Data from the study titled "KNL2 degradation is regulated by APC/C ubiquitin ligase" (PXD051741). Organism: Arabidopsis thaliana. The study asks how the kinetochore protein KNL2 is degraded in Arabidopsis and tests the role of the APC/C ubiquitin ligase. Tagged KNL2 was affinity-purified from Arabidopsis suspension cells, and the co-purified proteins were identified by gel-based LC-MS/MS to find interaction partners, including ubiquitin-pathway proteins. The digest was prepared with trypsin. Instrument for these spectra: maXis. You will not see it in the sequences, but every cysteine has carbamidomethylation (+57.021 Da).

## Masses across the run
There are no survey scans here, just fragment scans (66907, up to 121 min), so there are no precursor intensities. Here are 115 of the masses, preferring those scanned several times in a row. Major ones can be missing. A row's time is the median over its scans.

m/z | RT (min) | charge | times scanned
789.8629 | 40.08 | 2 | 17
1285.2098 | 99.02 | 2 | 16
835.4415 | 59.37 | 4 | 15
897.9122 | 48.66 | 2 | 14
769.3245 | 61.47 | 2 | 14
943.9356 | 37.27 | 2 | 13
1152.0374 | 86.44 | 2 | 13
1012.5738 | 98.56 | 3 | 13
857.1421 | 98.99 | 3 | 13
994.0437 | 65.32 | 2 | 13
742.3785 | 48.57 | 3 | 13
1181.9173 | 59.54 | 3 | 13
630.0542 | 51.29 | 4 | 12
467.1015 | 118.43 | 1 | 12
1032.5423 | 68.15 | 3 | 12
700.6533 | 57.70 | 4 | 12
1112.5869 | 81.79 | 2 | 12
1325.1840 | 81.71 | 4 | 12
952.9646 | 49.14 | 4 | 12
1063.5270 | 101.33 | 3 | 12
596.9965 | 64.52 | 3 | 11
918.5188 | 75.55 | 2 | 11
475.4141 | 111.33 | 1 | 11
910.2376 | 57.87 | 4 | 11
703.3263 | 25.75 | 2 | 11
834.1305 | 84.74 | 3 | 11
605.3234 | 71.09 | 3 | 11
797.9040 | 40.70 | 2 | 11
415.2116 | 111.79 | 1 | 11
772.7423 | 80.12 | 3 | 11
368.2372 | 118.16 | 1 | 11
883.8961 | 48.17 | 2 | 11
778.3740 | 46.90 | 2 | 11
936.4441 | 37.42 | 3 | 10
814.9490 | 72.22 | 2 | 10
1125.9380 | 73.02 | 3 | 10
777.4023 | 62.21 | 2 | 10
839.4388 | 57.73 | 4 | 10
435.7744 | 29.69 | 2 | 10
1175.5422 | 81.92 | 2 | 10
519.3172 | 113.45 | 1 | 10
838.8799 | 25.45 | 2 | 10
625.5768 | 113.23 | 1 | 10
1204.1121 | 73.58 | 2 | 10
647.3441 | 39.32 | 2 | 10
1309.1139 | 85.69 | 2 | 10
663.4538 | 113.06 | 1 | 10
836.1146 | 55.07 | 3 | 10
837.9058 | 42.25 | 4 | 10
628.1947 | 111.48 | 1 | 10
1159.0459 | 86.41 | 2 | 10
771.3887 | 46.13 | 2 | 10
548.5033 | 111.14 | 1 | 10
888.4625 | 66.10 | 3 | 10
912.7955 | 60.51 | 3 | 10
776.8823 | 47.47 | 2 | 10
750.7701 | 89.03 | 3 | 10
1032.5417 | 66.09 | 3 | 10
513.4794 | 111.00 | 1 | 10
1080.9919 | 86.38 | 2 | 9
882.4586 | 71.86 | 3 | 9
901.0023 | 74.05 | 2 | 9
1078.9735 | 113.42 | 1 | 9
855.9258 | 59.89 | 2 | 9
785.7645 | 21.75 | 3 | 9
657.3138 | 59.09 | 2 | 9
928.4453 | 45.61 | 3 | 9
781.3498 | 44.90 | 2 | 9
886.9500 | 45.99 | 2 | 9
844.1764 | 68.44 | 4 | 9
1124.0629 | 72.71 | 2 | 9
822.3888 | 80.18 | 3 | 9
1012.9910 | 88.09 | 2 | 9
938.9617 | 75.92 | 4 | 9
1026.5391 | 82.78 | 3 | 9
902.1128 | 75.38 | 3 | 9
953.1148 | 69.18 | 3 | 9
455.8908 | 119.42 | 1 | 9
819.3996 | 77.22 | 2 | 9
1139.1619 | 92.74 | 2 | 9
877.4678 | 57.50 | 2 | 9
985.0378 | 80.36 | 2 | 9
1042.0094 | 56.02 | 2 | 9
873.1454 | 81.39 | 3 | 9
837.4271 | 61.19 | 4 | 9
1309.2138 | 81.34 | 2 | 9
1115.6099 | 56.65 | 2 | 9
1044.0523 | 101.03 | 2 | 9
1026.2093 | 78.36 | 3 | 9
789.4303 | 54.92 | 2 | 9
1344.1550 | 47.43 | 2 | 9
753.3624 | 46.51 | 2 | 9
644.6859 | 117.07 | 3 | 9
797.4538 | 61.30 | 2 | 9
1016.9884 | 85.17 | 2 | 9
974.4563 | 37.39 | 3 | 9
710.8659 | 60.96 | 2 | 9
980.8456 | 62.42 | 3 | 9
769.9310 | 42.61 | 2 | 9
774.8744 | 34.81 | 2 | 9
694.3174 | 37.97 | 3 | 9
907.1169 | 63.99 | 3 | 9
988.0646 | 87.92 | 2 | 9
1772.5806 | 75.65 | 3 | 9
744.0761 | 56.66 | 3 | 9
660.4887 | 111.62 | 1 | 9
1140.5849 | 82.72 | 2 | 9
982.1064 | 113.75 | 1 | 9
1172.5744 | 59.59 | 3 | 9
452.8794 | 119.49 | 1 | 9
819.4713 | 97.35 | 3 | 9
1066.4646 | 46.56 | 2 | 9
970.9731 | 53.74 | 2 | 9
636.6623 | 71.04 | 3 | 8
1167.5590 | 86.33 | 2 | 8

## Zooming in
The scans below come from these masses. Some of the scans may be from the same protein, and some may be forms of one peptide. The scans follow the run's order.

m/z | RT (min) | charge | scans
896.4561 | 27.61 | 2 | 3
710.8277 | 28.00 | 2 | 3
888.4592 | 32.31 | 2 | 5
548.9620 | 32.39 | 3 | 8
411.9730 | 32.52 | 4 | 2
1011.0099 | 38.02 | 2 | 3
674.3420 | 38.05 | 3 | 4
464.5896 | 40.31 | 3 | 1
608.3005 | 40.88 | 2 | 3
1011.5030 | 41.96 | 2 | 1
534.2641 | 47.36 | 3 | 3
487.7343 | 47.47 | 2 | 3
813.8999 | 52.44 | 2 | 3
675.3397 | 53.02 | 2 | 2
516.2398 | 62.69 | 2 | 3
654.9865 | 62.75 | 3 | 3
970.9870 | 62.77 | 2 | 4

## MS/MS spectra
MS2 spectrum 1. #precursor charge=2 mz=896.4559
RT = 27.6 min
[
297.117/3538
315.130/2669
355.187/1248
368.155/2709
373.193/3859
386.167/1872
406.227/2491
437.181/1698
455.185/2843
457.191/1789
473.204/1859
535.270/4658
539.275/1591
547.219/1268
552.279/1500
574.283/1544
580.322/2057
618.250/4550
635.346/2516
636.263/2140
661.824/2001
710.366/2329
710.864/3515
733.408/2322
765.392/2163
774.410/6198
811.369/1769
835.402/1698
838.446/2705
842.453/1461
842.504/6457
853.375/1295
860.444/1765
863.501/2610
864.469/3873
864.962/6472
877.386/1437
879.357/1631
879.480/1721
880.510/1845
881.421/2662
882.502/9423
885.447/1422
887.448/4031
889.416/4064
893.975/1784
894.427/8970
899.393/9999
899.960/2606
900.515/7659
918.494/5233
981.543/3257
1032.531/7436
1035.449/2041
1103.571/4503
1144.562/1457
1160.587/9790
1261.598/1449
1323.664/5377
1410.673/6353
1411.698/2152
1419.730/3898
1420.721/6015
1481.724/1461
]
ID: M[Oxidation]PKPPEDSHLEQIVR (0.90)
Peak labels: 355.19 b(3)-H2O; 373.19 b(3); 710.37 y(12)(2+); 710.86 y(12)(2+) 13C; 765.39 y(13)-H2O(2+); 774.41 y(13)(2+); 811.37 b(7); 887.45 prec-H2O(2+); 981.54 y(8); 1035.45 b(9); 1419.73 y(12)

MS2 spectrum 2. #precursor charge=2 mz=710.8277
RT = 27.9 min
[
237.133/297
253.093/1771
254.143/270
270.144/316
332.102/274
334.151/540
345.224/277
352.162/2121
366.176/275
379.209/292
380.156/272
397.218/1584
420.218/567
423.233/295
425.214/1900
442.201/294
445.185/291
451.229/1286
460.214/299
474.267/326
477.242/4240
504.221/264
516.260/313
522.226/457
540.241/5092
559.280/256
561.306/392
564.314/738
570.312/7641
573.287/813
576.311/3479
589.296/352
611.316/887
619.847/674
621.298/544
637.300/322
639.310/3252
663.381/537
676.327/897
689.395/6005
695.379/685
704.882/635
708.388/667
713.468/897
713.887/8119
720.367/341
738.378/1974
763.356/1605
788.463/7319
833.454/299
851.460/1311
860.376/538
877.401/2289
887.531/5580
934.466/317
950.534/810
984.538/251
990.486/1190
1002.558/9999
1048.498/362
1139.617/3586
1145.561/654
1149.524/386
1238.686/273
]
ID: VGGGCLNSSDELGR (0.90)
Peak labels: 345.22 y(3); 474.27 y(4); 589.30 y(5); 676.33 y(6); 763.36 y(7); 860.38 y(8)-NH3; 877.40 y(8); 990.49 y(9)

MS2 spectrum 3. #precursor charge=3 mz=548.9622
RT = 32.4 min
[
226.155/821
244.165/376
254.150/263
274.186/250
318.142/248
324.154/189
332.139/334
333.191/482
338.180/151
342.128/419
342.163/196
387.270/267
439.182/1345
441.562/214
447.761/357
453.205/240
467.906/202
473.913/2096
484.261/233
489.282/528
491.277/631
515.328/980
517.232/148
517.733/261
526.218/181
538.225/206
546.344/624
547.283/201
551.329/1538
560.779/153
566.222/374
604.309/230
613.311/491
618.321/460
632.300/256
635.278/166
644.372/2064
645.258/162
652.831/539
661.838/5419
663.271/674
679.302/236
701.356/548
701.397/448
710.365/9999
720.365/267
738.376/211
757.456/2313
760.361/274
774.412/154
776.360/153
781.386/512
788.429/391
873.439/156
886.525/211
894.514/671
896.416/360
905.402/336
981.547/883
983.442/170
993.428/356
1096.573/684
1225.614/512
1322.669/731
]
Against scan 1, this peptide measures about 147.03 Da lighter. The peaks in common include that scan's y(8), y(12)(2+) and y(13)(2+). Shifted by that mass: scan 1's b(3) to 226.16 (b(2) here).
ID: PKPPEDSHLEQIVR (0.99)
Peak labels: 226.16 b(2); 274.19 y(2); 324.15 b(6)-NH3(2+); 338.18 internal SHL; 342.13 internal PED; 387.27 y(3); 439.18 internal PPED; 441.56 y(11)(3+); 447.76 y(7)(2+); 473.91 y(12)(3+); 491.28 y(8)(2+); 515.33 y(4); 526.22 internal PPEDS; 566.22 internal PEDSH; 604.31 y(10)-H2O(2+); 613.31 y(10)(2+); 644.37 y(5); 652.83 y(11)-H2O(2+); 661.84 y(11)(2+); 663.27 internal PPEDSH; 679.30 internal PEDSHL; 701.36 y(12)-H2O(2+); 710.37 y(12)(2+); 757.46 y(6); 774.41 y(13)(2+); 894.51 y(7); 981.55 y(8); 1096.57 y(9); 1225.61 y(10); 1322.67 y(11)

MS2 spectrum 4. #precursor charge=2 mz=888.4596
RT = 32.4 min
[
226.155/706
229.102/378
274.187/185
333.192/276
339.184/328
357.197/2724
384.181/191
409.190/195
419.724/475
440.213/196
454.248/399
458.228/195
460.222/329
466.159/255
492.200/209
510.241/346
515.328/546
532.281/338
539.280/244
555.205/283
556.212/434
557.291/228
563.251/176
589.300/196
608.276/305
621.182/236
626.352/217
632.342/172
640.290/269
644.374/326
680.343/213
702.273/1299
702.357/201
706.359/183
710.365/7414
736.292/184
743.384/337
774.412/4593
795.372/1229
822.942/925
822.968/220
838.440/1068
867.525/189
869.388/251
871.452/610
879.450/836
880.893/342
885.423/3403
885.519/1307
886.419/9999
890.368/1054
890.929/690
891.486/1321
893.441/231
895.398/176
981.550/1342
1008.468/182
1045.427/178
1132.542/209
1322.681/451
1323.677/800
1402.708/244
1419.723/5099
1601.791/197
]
Relative to scan 1, the neutral mass is about 15.99 Da lighter. The peaks in common include that scan's y(8), y(12), y(12)(2+) and y(13)(2+). Moved by the same mass: scan 1's b(3) to 357.20, b(7) to 795.37.
ID: MPKPPEDSHLEQIVR (0.99)
Peak labels: 226.16 internal PK; 229.10 b(2); 274.19 y(2); 339.18 b(3)-H2O; 357.20 b(3); 454.25 b(4); 510.24 b(9)(2+); 515.33 y(4); 626.35 y(5)-H2O; 644.37 y(5); 680.34 b(6); 710.37 y(12)(2+); 774.41 y(13)(2+); 795.37 b(7); 822.94 y(14)(2+); 879.45 prec-H2O(2+); 981.55 y(8); 1132.54 b(10); 1322.68 y(11); 1402.71 y(12)-NH3; 1419.72 y(12); 1601.79 b(14)

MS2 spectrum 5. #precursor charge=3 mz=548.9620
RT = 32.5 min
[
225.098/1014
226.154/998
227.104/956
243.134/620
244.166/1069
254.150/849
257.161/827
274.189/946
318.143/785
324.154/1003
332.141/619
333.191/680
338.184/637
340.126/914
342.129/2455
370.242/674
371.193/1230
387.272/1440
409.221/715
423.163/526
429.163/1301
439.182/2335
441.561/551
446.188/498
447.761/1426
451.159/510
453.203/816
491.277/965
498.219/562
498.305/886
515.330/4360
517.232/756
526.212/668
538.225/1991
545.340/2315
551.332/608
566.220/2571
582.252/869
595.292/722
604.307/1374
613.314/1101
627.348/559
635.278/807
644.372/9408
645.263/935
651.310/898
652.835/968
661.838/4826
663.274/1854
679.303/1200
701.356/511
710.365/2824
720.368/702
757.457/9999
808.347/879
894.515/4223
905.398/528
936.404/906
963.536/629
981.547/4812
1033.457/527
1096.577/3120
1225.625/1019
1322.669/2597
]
The same precursor as scan 3 and at about the same time. Recurring here: scan 3's y(8)(2+), y(9), y(10), y(10)(2+), y(11), y(11)(2+), y(11)(3+) and y(12)(2+).
ID: PKPPEDSHLEQIVR (0.99)
Peak labels: 225.10 internal SH; 226.15 b(2); 227.10 internal PE; 243.13 internal LE; 257.16 y(2)-NH3; 274.19 y(2); 324.15 b(6)-NH3(2+); 338.18 internal SHL; 340.13 internal DSH; 342.13 internal PED; 370.24 y(3)-NH3; 371.19 internal LEQ; 387.27 y(3); 429.16 internal PEDS; 439.18 internal PPED; 441.56 y(11)(3+); 447.76 y(7)(2+); 491.28 y(8)(2+); 498.31 y(4)-NH3; 515.33 y(4); 526.21 internal PPEDS; 566.22 internal PEDSH; 604.31 y(10)-H2O(2+); 613.31 y(10)(2+); 627.35 y(5)-NH3; 644.37 y(5); 652.84 y(11)-H2O(2+); 661.84 y(11)(2+); 663.27 internal PPEDSH; 679.30 internal PEDSHL; 701.36 y(12)-H2O(2+); 710.37 y(12)(2+); 757.46 y(6); 894.52 y(7); 963.54 y(8)-H2O; 981.55 y(8); 1096.58 y(9); 1225.63 y(10); 1322.67 y(11)

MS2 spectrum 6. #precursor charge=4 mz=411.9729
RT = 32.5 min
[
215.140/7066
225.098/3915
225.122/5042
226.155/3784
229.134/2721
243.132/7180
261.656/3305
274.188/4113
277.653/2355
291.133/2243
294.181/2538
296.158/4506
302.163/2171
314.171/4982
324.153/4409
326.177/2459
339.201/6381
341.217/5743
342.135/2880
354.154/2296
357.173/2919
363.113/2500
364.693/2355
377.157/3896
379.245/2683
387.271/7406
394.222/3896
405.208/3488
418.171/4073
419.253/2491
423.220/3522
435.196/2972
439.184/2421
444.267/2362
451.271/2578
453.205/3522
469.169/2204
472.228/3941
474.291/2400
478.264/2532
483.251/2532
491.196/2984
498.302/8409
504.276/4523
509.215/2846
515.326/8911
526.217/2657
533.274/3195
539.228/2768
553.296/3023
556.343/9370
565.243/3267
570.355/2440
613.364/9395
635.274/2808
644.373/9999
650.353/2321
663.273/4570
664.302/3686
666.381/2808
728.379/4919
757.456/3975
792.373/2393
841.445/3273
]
The same neutral mass as scan 5, at another charge and at about the same time. Shared peaks include that scan's b(2), y(2), y(3), y(4), y(5) and y(6).
ID: PKPPEDSHLEQIVR (0.90)
Peak labels: 226.16 b(2); 274.19 y(2); 324.15 b(6)-NH3(2+); 341.22 internal QIV; 387.27 y(3); 439.18 internal PPED; 453.21 internal DSHL; 469.17 internal EDSH; 498.30 y(4)-NH3; 515.33 y(4); 526.22 internal PPEDS; 644.37 y(5); 663.27 internal PPEDSH; 757.46 y(6)

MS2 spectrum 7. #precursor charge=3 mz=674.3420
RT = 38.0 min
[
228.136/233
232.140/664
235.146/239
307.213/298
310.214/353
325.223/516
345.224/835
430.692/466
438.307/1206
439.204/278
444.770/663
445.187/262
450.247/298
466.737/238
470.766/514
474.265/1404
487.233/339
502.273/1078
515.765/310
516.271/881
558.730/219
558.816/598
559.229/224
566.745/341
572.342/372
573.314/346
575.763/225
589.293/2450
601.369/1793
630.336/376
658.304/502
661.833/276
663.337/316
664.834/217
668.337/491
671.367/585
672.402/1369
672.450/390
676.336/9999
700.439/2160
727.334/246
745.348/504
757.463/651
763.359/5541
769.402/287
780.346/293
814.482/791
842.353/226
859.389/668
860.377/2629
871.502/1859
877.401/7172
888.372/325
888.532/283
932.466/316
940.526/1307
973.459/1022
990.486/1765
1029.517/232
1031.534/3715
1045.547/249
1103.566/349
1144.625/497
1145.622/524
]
Against scan 2, this peptide measures about 600.36 Da heavier. The peaks in common include scan 2's y(3), y(4), y(5), y(7), y(8) and y(9).
ID: KPVLYVGGGCLNSSDELGR (0.99)
Peak labels: 228.14 internal LN; 232.14 y(2); 307.21 b(3)-H2O; 310.21 internal PVL; 325.22 b(3); 345.22 y(3); 430.69 y(8)-NH3(2+); 438.31 b(4); 439.20 y(8)(2+); 445.19 internal GCLN; 474.27 y(4); 487.23 y(9)-NH3(2+); 516.27 b(10)(2+); 572.34 internal PVLYV; 575.76 y(10)(2+); 589.29 y(5); 601.37 b(5); 664.83 b(13)-NH3(2+); 668.34 prec-H2O(3+); 700.44 b(6); 745.35 y(7)-H2O; 757.46 b(7); 763.36 y(7); 814.48 b(8); 859.39 y(8)-H2O; 860.38 y(8)-NH3; 871.50 b(9); 877.40 y(8); 973.46 y(9)-NH3; 990.49 y(9); 1031.53 b(10); 1144.63 b(11); 1145.62 b(11) 13C

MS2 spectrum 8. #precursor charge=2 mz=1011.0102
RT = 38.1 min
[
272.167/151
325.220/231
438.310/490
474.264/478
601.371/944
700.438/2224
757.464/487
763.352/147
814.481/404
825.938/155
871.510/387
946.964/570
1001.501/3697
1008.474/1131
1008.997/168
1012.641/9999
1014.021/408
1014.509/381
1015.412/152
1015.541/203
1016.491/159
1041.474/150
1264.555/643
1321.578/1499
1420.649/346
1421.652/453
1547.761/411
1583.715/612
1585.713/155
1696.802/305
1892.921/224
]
Same neutral mass as scan 7, in a different charge state and at about the same time. Recurring here: that scan's b(4), b(5), b(6), b(7), b(8), b(9), y(4) and y(7).
ID: KPVLYVGGGCLNSSDELGR (0.99)
Peak labels: 325.22 b(3); 438.31 b(4); 474.26 y(4); 601.37 b(5); 700.44 b(6); 757.46 b(7); 763.35 y(7); 814.48 b(8); 871.51 b(9); 946.96 y(18)(2+); 1014.51 b(10)-NH3; 1264.56 y(12); 1321.58 y(13); 1420.65 y(14); 1421.65 y(14) 13C; 1547.76 b(15); 1583.72 y(15); 1696.80 y(16); 1892.92 y(18)

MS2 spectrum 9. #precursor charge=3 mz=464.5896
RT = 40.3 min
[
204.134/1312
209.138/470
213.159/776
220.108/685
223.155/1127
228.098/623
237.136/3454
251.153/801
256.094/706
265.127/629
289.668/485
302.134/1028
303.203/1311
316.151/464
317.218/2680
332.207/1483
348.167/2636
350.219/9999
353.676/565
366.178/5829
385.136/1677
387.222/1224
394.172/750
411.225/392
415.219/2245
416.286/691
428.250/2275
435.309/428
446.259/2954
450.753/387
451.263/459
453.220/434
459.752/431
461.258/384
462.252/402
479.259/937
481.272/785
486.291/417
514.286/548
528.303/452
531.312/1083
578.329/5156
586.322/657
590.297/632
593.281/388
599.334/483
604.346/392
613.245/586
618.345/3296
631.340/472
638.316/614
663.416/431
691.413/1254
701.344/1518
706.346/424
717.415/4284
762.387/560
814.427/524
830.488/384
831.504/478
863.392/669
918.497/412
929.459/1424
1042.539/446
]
ID: IVHIDIDS[Dehydrated]AEIGK (0.65); else IVHIDIDSAE[Dehydrated]IGK (0.10); else IVHIDID[Dehydrated]SAEIGK (0.10); else none of these (0.15)
Positional isomers that this scan does not fully resolve.
Peak labels (first sequence): 204.13 y(2); 209.14 internal VH-CO; 213.16 b(2); 237.14 internal VH; 256.09 internal DS[Dehydrated]A; 289.67 b(5)(2+); 317.22 y(3); 332.21 b(3)-H2O; 350.22 b(3); 366.18 internal HID; 385.14 internal DS[Dehydrated]AE; 428.25 y(4)-H2O; 446.26 y(4); 479.26 internal HIDI; 578.33 b(5); 586.32 y(6); 590.30 y(11)(2+); 663.42 a(6); 691.41 b(6); 701.34 y(7); 814.43 y(8); 929.46 y(9); 1042.54 y(10)

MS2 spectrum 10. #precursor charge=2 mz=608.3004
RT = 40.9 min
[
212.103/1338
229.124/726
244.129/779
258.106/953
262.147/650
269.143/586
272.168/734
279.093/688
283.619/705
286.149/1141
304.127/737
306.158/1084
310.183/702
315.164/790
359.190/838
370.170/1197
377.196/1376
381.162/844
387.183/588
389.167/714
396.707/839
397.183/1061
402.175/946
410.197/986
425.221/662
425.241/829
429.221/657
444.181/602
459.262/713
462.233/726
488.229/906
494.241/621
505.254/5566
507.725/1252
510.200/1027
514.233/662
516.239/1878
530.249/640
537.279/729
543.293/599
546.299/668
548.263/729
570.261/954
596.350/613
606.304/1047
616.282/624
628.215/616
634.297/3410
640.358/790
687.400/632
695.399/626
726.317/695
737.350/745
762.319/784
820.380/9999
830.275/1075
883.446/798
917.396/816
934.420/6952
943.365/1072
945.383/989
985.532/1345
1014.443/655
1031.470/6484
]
ID: AIPNWEQAMR (0.99)
Peak labels: 212.10 internal PN; 258.11 internal EQ; 306.16 y(2); 377.20 y(3); 402.18 y(6)-NH3(2+); 488.23 y(4)-NH3; 505.25 y(4); 507.73 y(8)-NH3(2+); 516.24 y(8)(2+); 616.28 y(5)-H2O; 634.30 y(5); 726.32 internal PNWEQA; 820.38 y(6); 917.40 y(7)-NH3; 934.42 y(7); 1014.44 y(8)-NH3; 1031.47 y(8)

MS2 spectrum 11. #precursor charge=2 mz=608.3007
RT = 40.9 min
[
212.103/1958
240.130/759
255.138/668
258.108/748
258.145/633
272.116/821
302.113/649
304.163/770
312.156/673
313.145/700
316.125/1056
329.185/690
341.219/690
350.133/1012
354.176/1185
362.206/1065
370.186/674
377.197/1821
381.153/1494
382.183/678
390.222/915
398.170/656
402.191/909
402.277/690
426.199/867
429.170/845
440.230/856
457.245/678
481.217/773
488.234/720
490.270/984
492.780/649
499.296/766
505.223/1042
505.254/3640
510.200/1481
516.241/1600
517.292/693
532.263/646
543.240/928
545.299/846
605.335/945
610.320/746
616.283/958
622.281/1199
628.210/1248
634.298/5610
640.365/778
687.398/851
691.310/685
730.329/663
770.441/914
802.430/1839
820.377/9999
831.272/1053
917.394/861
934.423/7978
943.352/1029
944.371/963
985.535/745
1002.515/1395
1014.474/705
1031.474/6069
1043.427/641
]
Same precursor as scan 10 and at about the same time. Shared peaks include scan 10's y(3), y(4), y(5), y(6), y(7), y(8) and y(8)(2+).
ID: AIPNWEQAMR (0.99)
Peak labels: 212.10 internal PN; 258.11 internal EQ; 377.20 y(3); 488.23 y(4)-NH3; 505.25 y(4); 516.24 y(8)(2+); 616.28 y(5)-H2O; 634.30 y(5); 820.38 y(6); 917.39 y(7)-NH3; 934.42 y(7); 1031.47 y(8)

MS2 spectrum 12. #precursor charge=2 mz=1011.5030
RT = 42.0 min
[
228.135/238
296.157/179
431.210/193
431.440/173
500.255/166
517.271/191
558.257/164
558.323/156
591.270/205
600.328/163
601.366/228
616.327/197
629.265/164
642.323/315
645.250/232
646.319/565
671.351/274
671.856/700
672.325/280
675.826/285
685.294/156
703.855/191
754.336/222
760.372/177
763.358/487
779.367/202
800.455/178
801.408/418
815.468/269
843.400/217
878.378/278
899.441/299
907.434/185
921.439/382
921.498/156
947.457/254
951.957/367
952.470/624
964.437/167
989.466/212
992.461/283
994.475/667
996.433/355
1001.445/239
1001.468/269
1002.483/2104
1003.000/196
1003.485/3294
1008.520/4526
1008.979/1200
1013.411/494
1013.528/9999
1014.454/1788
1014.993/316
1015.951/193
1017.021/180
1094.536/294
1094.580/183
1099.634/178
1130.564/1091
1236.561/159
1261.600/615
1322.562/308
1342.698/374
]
ID: KPVLYVGGGCLN[Deamidated]SSDELGR (0.35); else none of these (0.65)
Peak labels: 601.37 b(5); 763.36 y(7); 878.38 y(8); 947.46 y(18)(2+); 1002.48 prec-H2O(2+); 1003.00 prec-NH3(2+); 1013.53 b(10)-H2O; 1322.56 y(13)

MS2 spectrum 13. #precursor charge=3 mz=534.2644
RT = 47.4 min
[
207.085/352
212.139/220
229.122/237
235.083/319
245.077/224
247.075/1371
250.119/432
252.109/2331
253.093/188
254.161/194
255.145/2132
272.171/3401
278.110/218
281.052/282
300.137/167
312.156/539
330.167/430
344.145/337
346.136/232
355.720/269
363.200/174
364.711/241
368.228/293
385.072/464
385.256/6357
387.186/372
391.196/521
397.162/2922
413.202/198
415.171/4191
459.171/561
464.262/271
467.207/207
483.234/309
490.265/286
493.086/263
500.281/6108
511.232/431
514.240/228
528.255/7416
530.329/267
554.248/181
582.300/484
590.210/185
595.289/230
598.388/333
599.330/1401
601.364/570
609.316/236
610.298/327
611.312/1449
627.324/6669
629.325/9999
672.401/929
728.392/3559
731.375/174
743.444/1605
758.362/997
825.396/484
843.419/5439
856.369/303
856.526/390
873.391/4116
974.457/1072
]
ID: HNYLVMDVEDIPR (0.99)
Peak labels: 235.08 b(2)-NH3; 245.08 internal ED; 247.08 internal MD; 252.11 b(2); 254.16 y(2)-H2O; 255.15 y(2)-NH3; 272.17 y(2); 344.15 internal DVE; 368.23 y(3)-NH3; 385.26 y(3); 391.20 internal NYL; 397.16 b(3)-H2O; 415.17 b(3); 459.17 internal DVED; 490.27 internal NYLV; 500.28 y(4); 511.23 b(4)-NH3; 528.26 b(4); 599.33 a(5); 609.32 b(5)-H2O; 610.30 b(5)-NH3; 611.31 y(5)-H2O; 627.32 b(5); 629.33 y(5); 728.39 y(6); 758.36 b(6); 843.42 y(7); 856.37 b(7)-NH3; 873.39 b(7); 974.46 y(8)

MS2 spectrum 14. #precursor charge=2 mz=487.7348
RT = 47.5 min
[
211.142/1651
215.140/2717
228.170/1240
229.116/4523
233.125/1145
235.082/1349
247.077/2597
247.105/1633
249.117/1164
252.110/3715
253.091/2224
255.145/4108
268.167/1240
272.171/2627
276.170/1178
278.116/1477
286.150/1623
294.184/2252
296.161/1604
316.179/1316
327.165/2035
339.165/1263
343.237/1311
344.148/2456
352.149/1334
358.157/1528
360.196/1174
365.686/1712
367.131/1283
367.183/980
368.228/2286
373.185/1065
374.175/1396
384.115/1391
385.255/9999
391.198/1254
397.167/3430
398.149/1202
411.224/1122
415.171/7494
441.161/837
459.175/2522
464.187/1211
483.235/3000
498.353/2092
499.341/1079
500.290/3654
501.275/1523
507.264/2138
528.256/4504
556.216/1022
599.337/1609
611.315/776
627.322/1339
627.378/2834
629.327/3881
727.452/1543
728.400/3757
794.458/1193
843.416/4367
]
Compared with scan 13, the neutral mass is about 626.32 Da lighter. The peaks in common include that scan's y(2), y(3), y(4), y(5), y(6) and y(7). Moved by the same mass: scan 13's b(7) to 247.08 (b(2) here).
ID: MDVEDIPR (0.99)
Peak labels: 247.08 b(2); 255.15 y(2)-NH3; 272.17 y(2); 344.15 internal DVE; 368.23 y(3)-NH3; 385.26 y(3); 459.18 internal DVED; 500.29 y(4); 611.32 y(5)-H2O; 629.33 y(5); 728.40 y(6); 843.42 y(7)

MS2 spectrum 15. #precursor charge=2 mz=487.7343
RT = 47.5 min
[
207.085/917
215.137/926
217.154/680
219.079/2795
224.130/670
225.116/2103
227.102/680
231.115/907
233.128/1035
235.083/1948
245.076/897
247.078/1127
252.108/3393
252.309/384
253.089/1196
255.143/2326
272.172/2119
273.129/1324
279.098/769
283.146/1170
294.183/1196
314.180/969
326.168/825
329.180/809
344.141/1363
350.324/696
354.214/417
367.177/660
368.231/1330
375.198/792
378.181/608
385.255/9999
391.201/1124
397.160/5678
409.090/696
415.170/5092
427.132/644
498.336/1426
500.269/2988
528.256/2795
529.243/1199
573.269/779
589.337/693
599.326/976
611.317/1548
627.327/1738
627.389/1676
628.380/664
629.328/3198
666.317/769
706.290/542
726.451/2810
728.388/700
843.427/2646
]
Same precursor as scan 14 and at about the same time. Recurring here: that scan's b(2), y(2), y(3), y(5), y(6) and y(7).
ID: MDVEDIPR (0.98)
Peak labels: 219.08 a(2); 247.08 b(2); 255.14 y(2)-NH3; 272.17 y(2); 368.23 y(3)-NH3; 385.26 y(3); 611.32 y(5)-H2O; 629.33 y(5); 728.39 y(6); 843.43 y(7)

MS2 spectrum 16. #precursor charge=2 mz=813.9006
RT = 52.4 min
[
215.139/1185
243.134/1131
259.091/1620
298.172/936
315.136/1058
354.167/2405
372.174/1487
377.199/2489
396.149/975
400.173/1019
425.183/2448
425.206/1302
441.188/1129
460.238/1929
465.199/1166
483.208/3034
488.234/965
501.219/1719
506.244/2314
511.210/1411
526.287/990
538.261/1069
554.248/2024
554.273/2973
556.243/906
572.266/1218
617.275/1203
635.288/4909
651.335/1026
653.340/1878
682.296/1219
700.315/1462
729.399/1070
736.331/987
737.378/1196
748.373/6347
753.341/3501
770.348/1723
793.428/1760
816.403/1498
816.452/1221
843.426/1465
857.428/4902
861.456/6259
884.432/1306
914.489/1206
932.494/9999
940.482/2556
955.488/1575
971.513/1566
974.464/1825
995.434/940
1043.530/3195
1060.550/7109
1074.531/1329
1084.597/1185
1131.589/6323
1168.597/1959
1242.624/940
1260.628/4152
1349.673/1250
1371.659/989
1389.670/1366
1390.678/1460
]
ID: no reliable match

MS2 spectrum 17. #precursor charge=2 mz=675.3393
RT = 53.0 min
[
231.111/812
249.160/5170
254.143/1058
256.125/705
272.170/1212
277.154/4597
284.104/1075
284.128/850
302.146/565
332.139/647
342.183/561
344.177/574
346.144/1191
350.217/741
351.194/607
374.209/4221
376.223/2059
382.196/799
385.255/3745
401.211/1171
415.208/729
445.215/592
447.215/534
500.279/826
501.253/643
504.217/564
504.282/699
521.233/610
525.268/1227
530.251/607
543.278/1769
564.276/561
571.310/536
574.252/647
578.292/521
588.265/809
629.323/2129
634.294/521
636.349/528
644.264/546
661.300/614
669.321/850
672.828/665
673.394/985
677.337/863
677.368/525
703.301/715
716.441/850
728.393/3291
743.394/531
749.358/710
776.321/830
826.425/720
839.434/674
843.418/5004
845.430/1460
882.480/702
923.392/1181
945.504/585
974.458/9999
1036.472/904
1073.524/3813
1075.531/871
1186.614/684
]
Compared with scan 13, this peptide measures about 251.11 Da lighter. Recurring here: that scan's y(2), y(3), y(4), y(5), y(6), y(7) and y(8). Moved by the same mass: scan 13's b(4) to 277.15 (b(2) here), b(5) to 376.22 (b(3) here).
ID: YLVMDVEDIPR (0.99)
Peak labels: 249.16 a(2); 272.17 y(2); 277.15 b(2); 346.14 internal VMD; 376.22 b(3); 385.26 y(3); 500.28 y(4); 629.32 y(5); 728.39 y(6); 843.42 y(7); 974.46 y(8); 1073.52 y(9); 1186.61 y(10)

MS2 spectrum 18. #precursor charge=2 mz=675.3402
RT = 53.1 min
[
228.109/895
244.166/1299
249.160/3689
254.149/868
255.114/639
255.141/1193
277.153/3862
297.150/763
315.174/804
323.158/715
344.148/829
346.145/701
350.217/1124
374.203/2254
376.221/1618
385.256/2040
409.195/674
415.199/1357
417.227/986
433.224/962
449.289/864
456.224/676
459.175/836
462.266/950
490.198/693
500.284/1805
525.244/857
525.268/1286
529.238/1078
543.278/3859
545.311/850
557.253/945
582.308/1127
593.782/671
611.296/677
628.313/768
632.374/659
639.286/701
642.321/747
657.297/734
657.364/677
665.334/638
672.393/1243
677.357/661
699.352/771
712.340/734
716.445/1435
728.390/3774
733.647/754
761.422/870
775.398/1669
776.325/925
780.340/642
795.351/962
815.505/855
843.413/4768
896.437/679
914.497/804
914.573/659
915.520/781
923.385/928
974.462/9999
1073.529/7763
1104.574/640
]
Same precursor as scan 17 and at about the same time. Recurring here: scan 17's b(2), b(3), y(3), y(4), y(6), y(7), y(8) and y(9).
ID: YLVMDVEDIPR (0.99)
Peak labels: 249.16 a(2); 255.14 y(2)-NH3; 277.15 b(2); 376.22 b(3); 385.26 y(3); 500.28 y(4); 728.39 y(6); 843.41 y(7); 974.46 y(8); 1073.53 y(9)

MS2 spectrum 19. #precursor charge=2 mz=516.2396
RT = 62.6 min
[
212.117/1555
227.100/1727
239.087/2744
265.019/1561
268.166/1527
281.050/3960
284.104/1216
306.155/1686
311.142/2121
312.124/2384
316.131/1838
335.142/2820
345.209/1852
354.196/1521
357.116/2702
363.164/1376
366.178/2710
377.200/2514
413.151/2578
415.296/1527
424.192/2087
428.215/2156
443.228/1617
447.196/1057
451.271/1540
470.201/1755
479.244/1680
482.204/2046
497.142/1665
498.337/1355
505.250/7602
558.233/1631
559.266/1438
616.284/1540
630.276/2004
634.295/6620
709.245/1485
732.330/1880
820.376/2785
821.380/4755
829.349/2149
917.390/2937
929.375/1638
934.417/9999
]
Relative to scan 10, the neutral mass is about 184.12 Da lighter. Shared peaks include that scan's y(2), y(3), y(4), y(5), y(6) and y(7).
ID: PNWEQAMR (0.99)
Peak labels: 306.16 y(2); 377.20 y(3); 505.25 y(4); 616.28 y(5)-H2O; 634.30 y(5); 820.38 y(6); 917.39 y(7)-NH3; 934.42 y(7)

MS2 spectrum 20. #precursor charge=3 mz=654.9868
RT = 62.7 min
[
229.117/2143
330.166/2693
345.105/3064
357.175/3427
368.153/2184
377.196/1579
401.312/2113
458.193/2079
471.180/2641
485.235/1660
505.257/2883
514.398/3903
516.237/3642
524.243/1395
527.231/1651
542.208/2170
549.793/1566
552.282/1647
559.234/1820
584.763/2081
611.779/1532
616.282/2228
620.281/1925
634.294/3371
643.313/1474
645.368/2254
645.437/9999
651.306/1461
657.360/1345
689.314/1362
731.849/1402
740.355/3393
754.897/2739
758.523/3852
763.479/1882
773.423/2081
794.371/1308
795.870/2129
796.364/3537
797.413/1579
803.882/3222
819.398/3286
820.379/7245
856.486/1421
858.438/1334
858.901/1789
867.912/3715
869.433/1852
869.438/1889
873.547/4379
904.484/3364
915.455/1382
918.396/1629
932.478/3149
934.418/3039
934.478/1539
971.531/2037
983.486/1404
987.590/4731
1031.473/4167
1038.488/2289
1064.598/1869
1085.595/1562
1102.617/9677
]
ID: unassigned

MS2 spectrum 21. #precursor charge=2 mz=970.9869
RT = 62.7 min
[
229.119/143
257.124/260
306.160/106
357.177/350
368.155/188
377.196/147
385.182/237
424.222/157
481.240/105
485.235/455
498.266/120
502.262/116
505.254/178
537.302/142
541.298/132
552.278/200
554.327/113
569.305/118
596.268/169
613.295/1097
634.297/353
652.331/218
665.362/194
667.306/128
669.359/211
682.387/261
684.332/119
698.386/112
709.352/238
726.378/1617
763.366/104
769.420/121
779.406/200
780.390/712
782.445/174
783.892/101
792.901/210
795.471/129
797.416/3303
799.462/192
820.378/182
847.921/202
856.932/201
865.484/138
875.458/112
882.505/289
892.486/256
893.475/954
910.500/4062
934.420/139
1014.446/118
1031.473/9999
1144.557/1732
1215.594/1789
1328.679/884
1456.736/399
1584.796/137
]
Compared with scan 11, this peptide measures about 725.37 Da heavier. Recurring here: scan 11's y(3), y(4), y(5), y(6), y(7) and y(8).
ID: DIQQQLAIPNWEQAMR (0.99)
Peak labels: 229.12 b(2); 257.12 internal QQ; 306.16 y(2); 357.18 b(3); 377.20 y(3); 385.18 internal QQQ; 485.24 b(4); 498.27 internal IQQQ; 505.25 y(4); 596.27 b(5)-NH3; 613.30 b(5); 634.30 y(5); 698.39 a(6); 709.35 b(6)-NH3; 726.38 b(6); 769.42 a(7); 779.41 b(7)-H2O; 780.39 b(7)-NH3; 783.89 y(13)-H2O(2+); 792.90 y(13)(2+); 797.42 b(7); 820.38 y(6); 847.92 y(14)-H2O(2+); 856.93 y(14)(2+); 882.51 a(8); 892.49 b(8)-H2O; 893.48 b(8)-NH3; 910.50 b(8); 934.42 y(7); 1014.45 y(8)-NH3; 1031.47 y(8); 1144.56 y(9); 1215.59 y(10); 1328.68 y(11); 1456.74 y(12); 1584.80 y(13)

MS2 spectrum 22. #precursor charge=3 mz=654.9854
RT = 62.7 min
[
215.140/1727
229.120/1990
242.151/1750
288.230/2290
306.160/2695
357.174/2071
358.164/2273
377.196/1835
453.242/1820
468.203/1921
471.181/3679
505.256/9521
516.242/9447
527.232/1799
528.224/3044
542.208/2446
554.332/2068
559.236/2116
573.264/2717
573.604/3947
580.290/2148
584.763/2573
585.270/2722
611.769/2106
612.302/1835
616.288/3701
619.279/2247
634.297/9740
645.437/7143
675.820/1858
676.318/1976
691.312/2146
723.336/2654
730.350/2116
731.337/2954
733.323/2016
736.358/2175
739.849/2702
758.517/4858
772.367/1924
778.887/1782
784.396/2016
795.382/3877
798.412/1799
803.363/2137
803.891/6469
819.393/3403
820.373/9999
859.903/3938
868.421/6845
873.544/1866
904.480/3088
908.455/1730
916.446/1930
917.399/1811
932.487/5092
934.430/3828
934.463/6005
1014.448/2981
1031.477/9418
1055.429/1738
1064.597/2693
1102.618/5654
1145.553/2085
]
ID: no reliable match

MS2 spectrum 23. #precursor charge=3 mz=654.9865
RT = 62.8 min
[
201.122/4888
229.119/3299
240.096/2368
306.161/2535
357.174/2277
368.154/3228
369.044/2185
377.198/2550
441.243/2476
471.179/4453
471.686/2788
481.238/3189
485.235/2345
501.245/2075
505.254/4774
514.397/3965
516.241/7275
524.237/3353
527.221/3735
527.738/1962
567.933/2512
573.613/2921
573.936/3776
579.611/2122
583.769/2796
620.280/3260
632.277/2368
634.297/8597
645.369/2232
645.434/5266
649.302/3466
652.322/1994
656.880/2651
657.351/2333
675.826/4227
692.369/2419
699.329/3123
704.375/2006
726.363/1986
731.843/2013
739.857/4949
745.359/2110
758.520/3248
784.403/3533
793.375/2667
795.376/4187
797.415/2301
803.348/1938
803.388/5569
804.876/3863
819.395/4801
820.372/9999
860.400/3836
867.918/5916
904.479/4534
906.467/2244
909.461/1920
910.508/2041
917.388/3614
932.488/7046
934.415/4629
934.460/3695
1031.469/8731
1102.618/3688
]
ID: unidentified

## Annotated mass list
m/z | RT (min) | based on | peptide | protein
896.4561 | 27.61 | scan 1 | M[Oxidation]PKPPEDSHLEQIVR | ALS
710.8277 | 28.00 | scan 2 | VGGGCLNSSDELGR | ALS
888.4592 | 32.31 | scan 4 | MPKPPEDSHLEQIVR | ALS
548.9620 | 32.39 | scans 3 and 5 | PKPPEDSHLEQIVR | ALS
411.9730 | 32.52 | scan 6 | PKPPEDSHLEQIVR | ALS
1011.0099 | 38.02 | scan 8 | KPVLYVGGGCLNSSDELGR | ALS
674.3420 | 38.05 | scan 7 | KPVLYVGGGCLNSSDELGR | ALS
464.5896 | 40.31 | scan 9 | IVHIDIDS[Dehydrated]AEIGK (site uncertain) | ALS
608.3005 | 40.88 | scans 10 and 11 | AIPNWEQAMR | ALS
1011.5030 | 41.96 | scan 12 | KPVLYVGGGCLN[Deamidated]SSDELGR (only a guess) | ALS, if the peptide is right
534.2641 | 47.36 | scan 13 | HNYLVMDVEDIPR | ALS
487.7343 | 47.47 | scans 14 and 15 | MDVEDIPR | ALS
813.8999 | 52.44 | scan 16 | unknown | -
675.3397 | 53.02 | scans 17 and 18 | YLVMDVEDIPR | ALS
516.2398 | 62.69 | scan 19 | PNWEQAMR | ALS
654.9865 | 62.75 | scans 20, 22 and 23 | unknown | -
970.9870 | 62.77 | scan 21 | DIQQQLAIPNWEQAMR | ALS

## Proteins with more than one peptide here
- Scans 1, 2, 3, 4, 5, 6, 7, 8, 9, 10, 11, 13, 14, 15, 17, 18, 19 and 21: 11 peptides of Acetolactate synthase, chloroplastic (ALS, P17597). These scans cover residues 221-233, 257-272, 280-294, 301-319 and 391-403 of its 670 residues. Scan 12 may belong here too.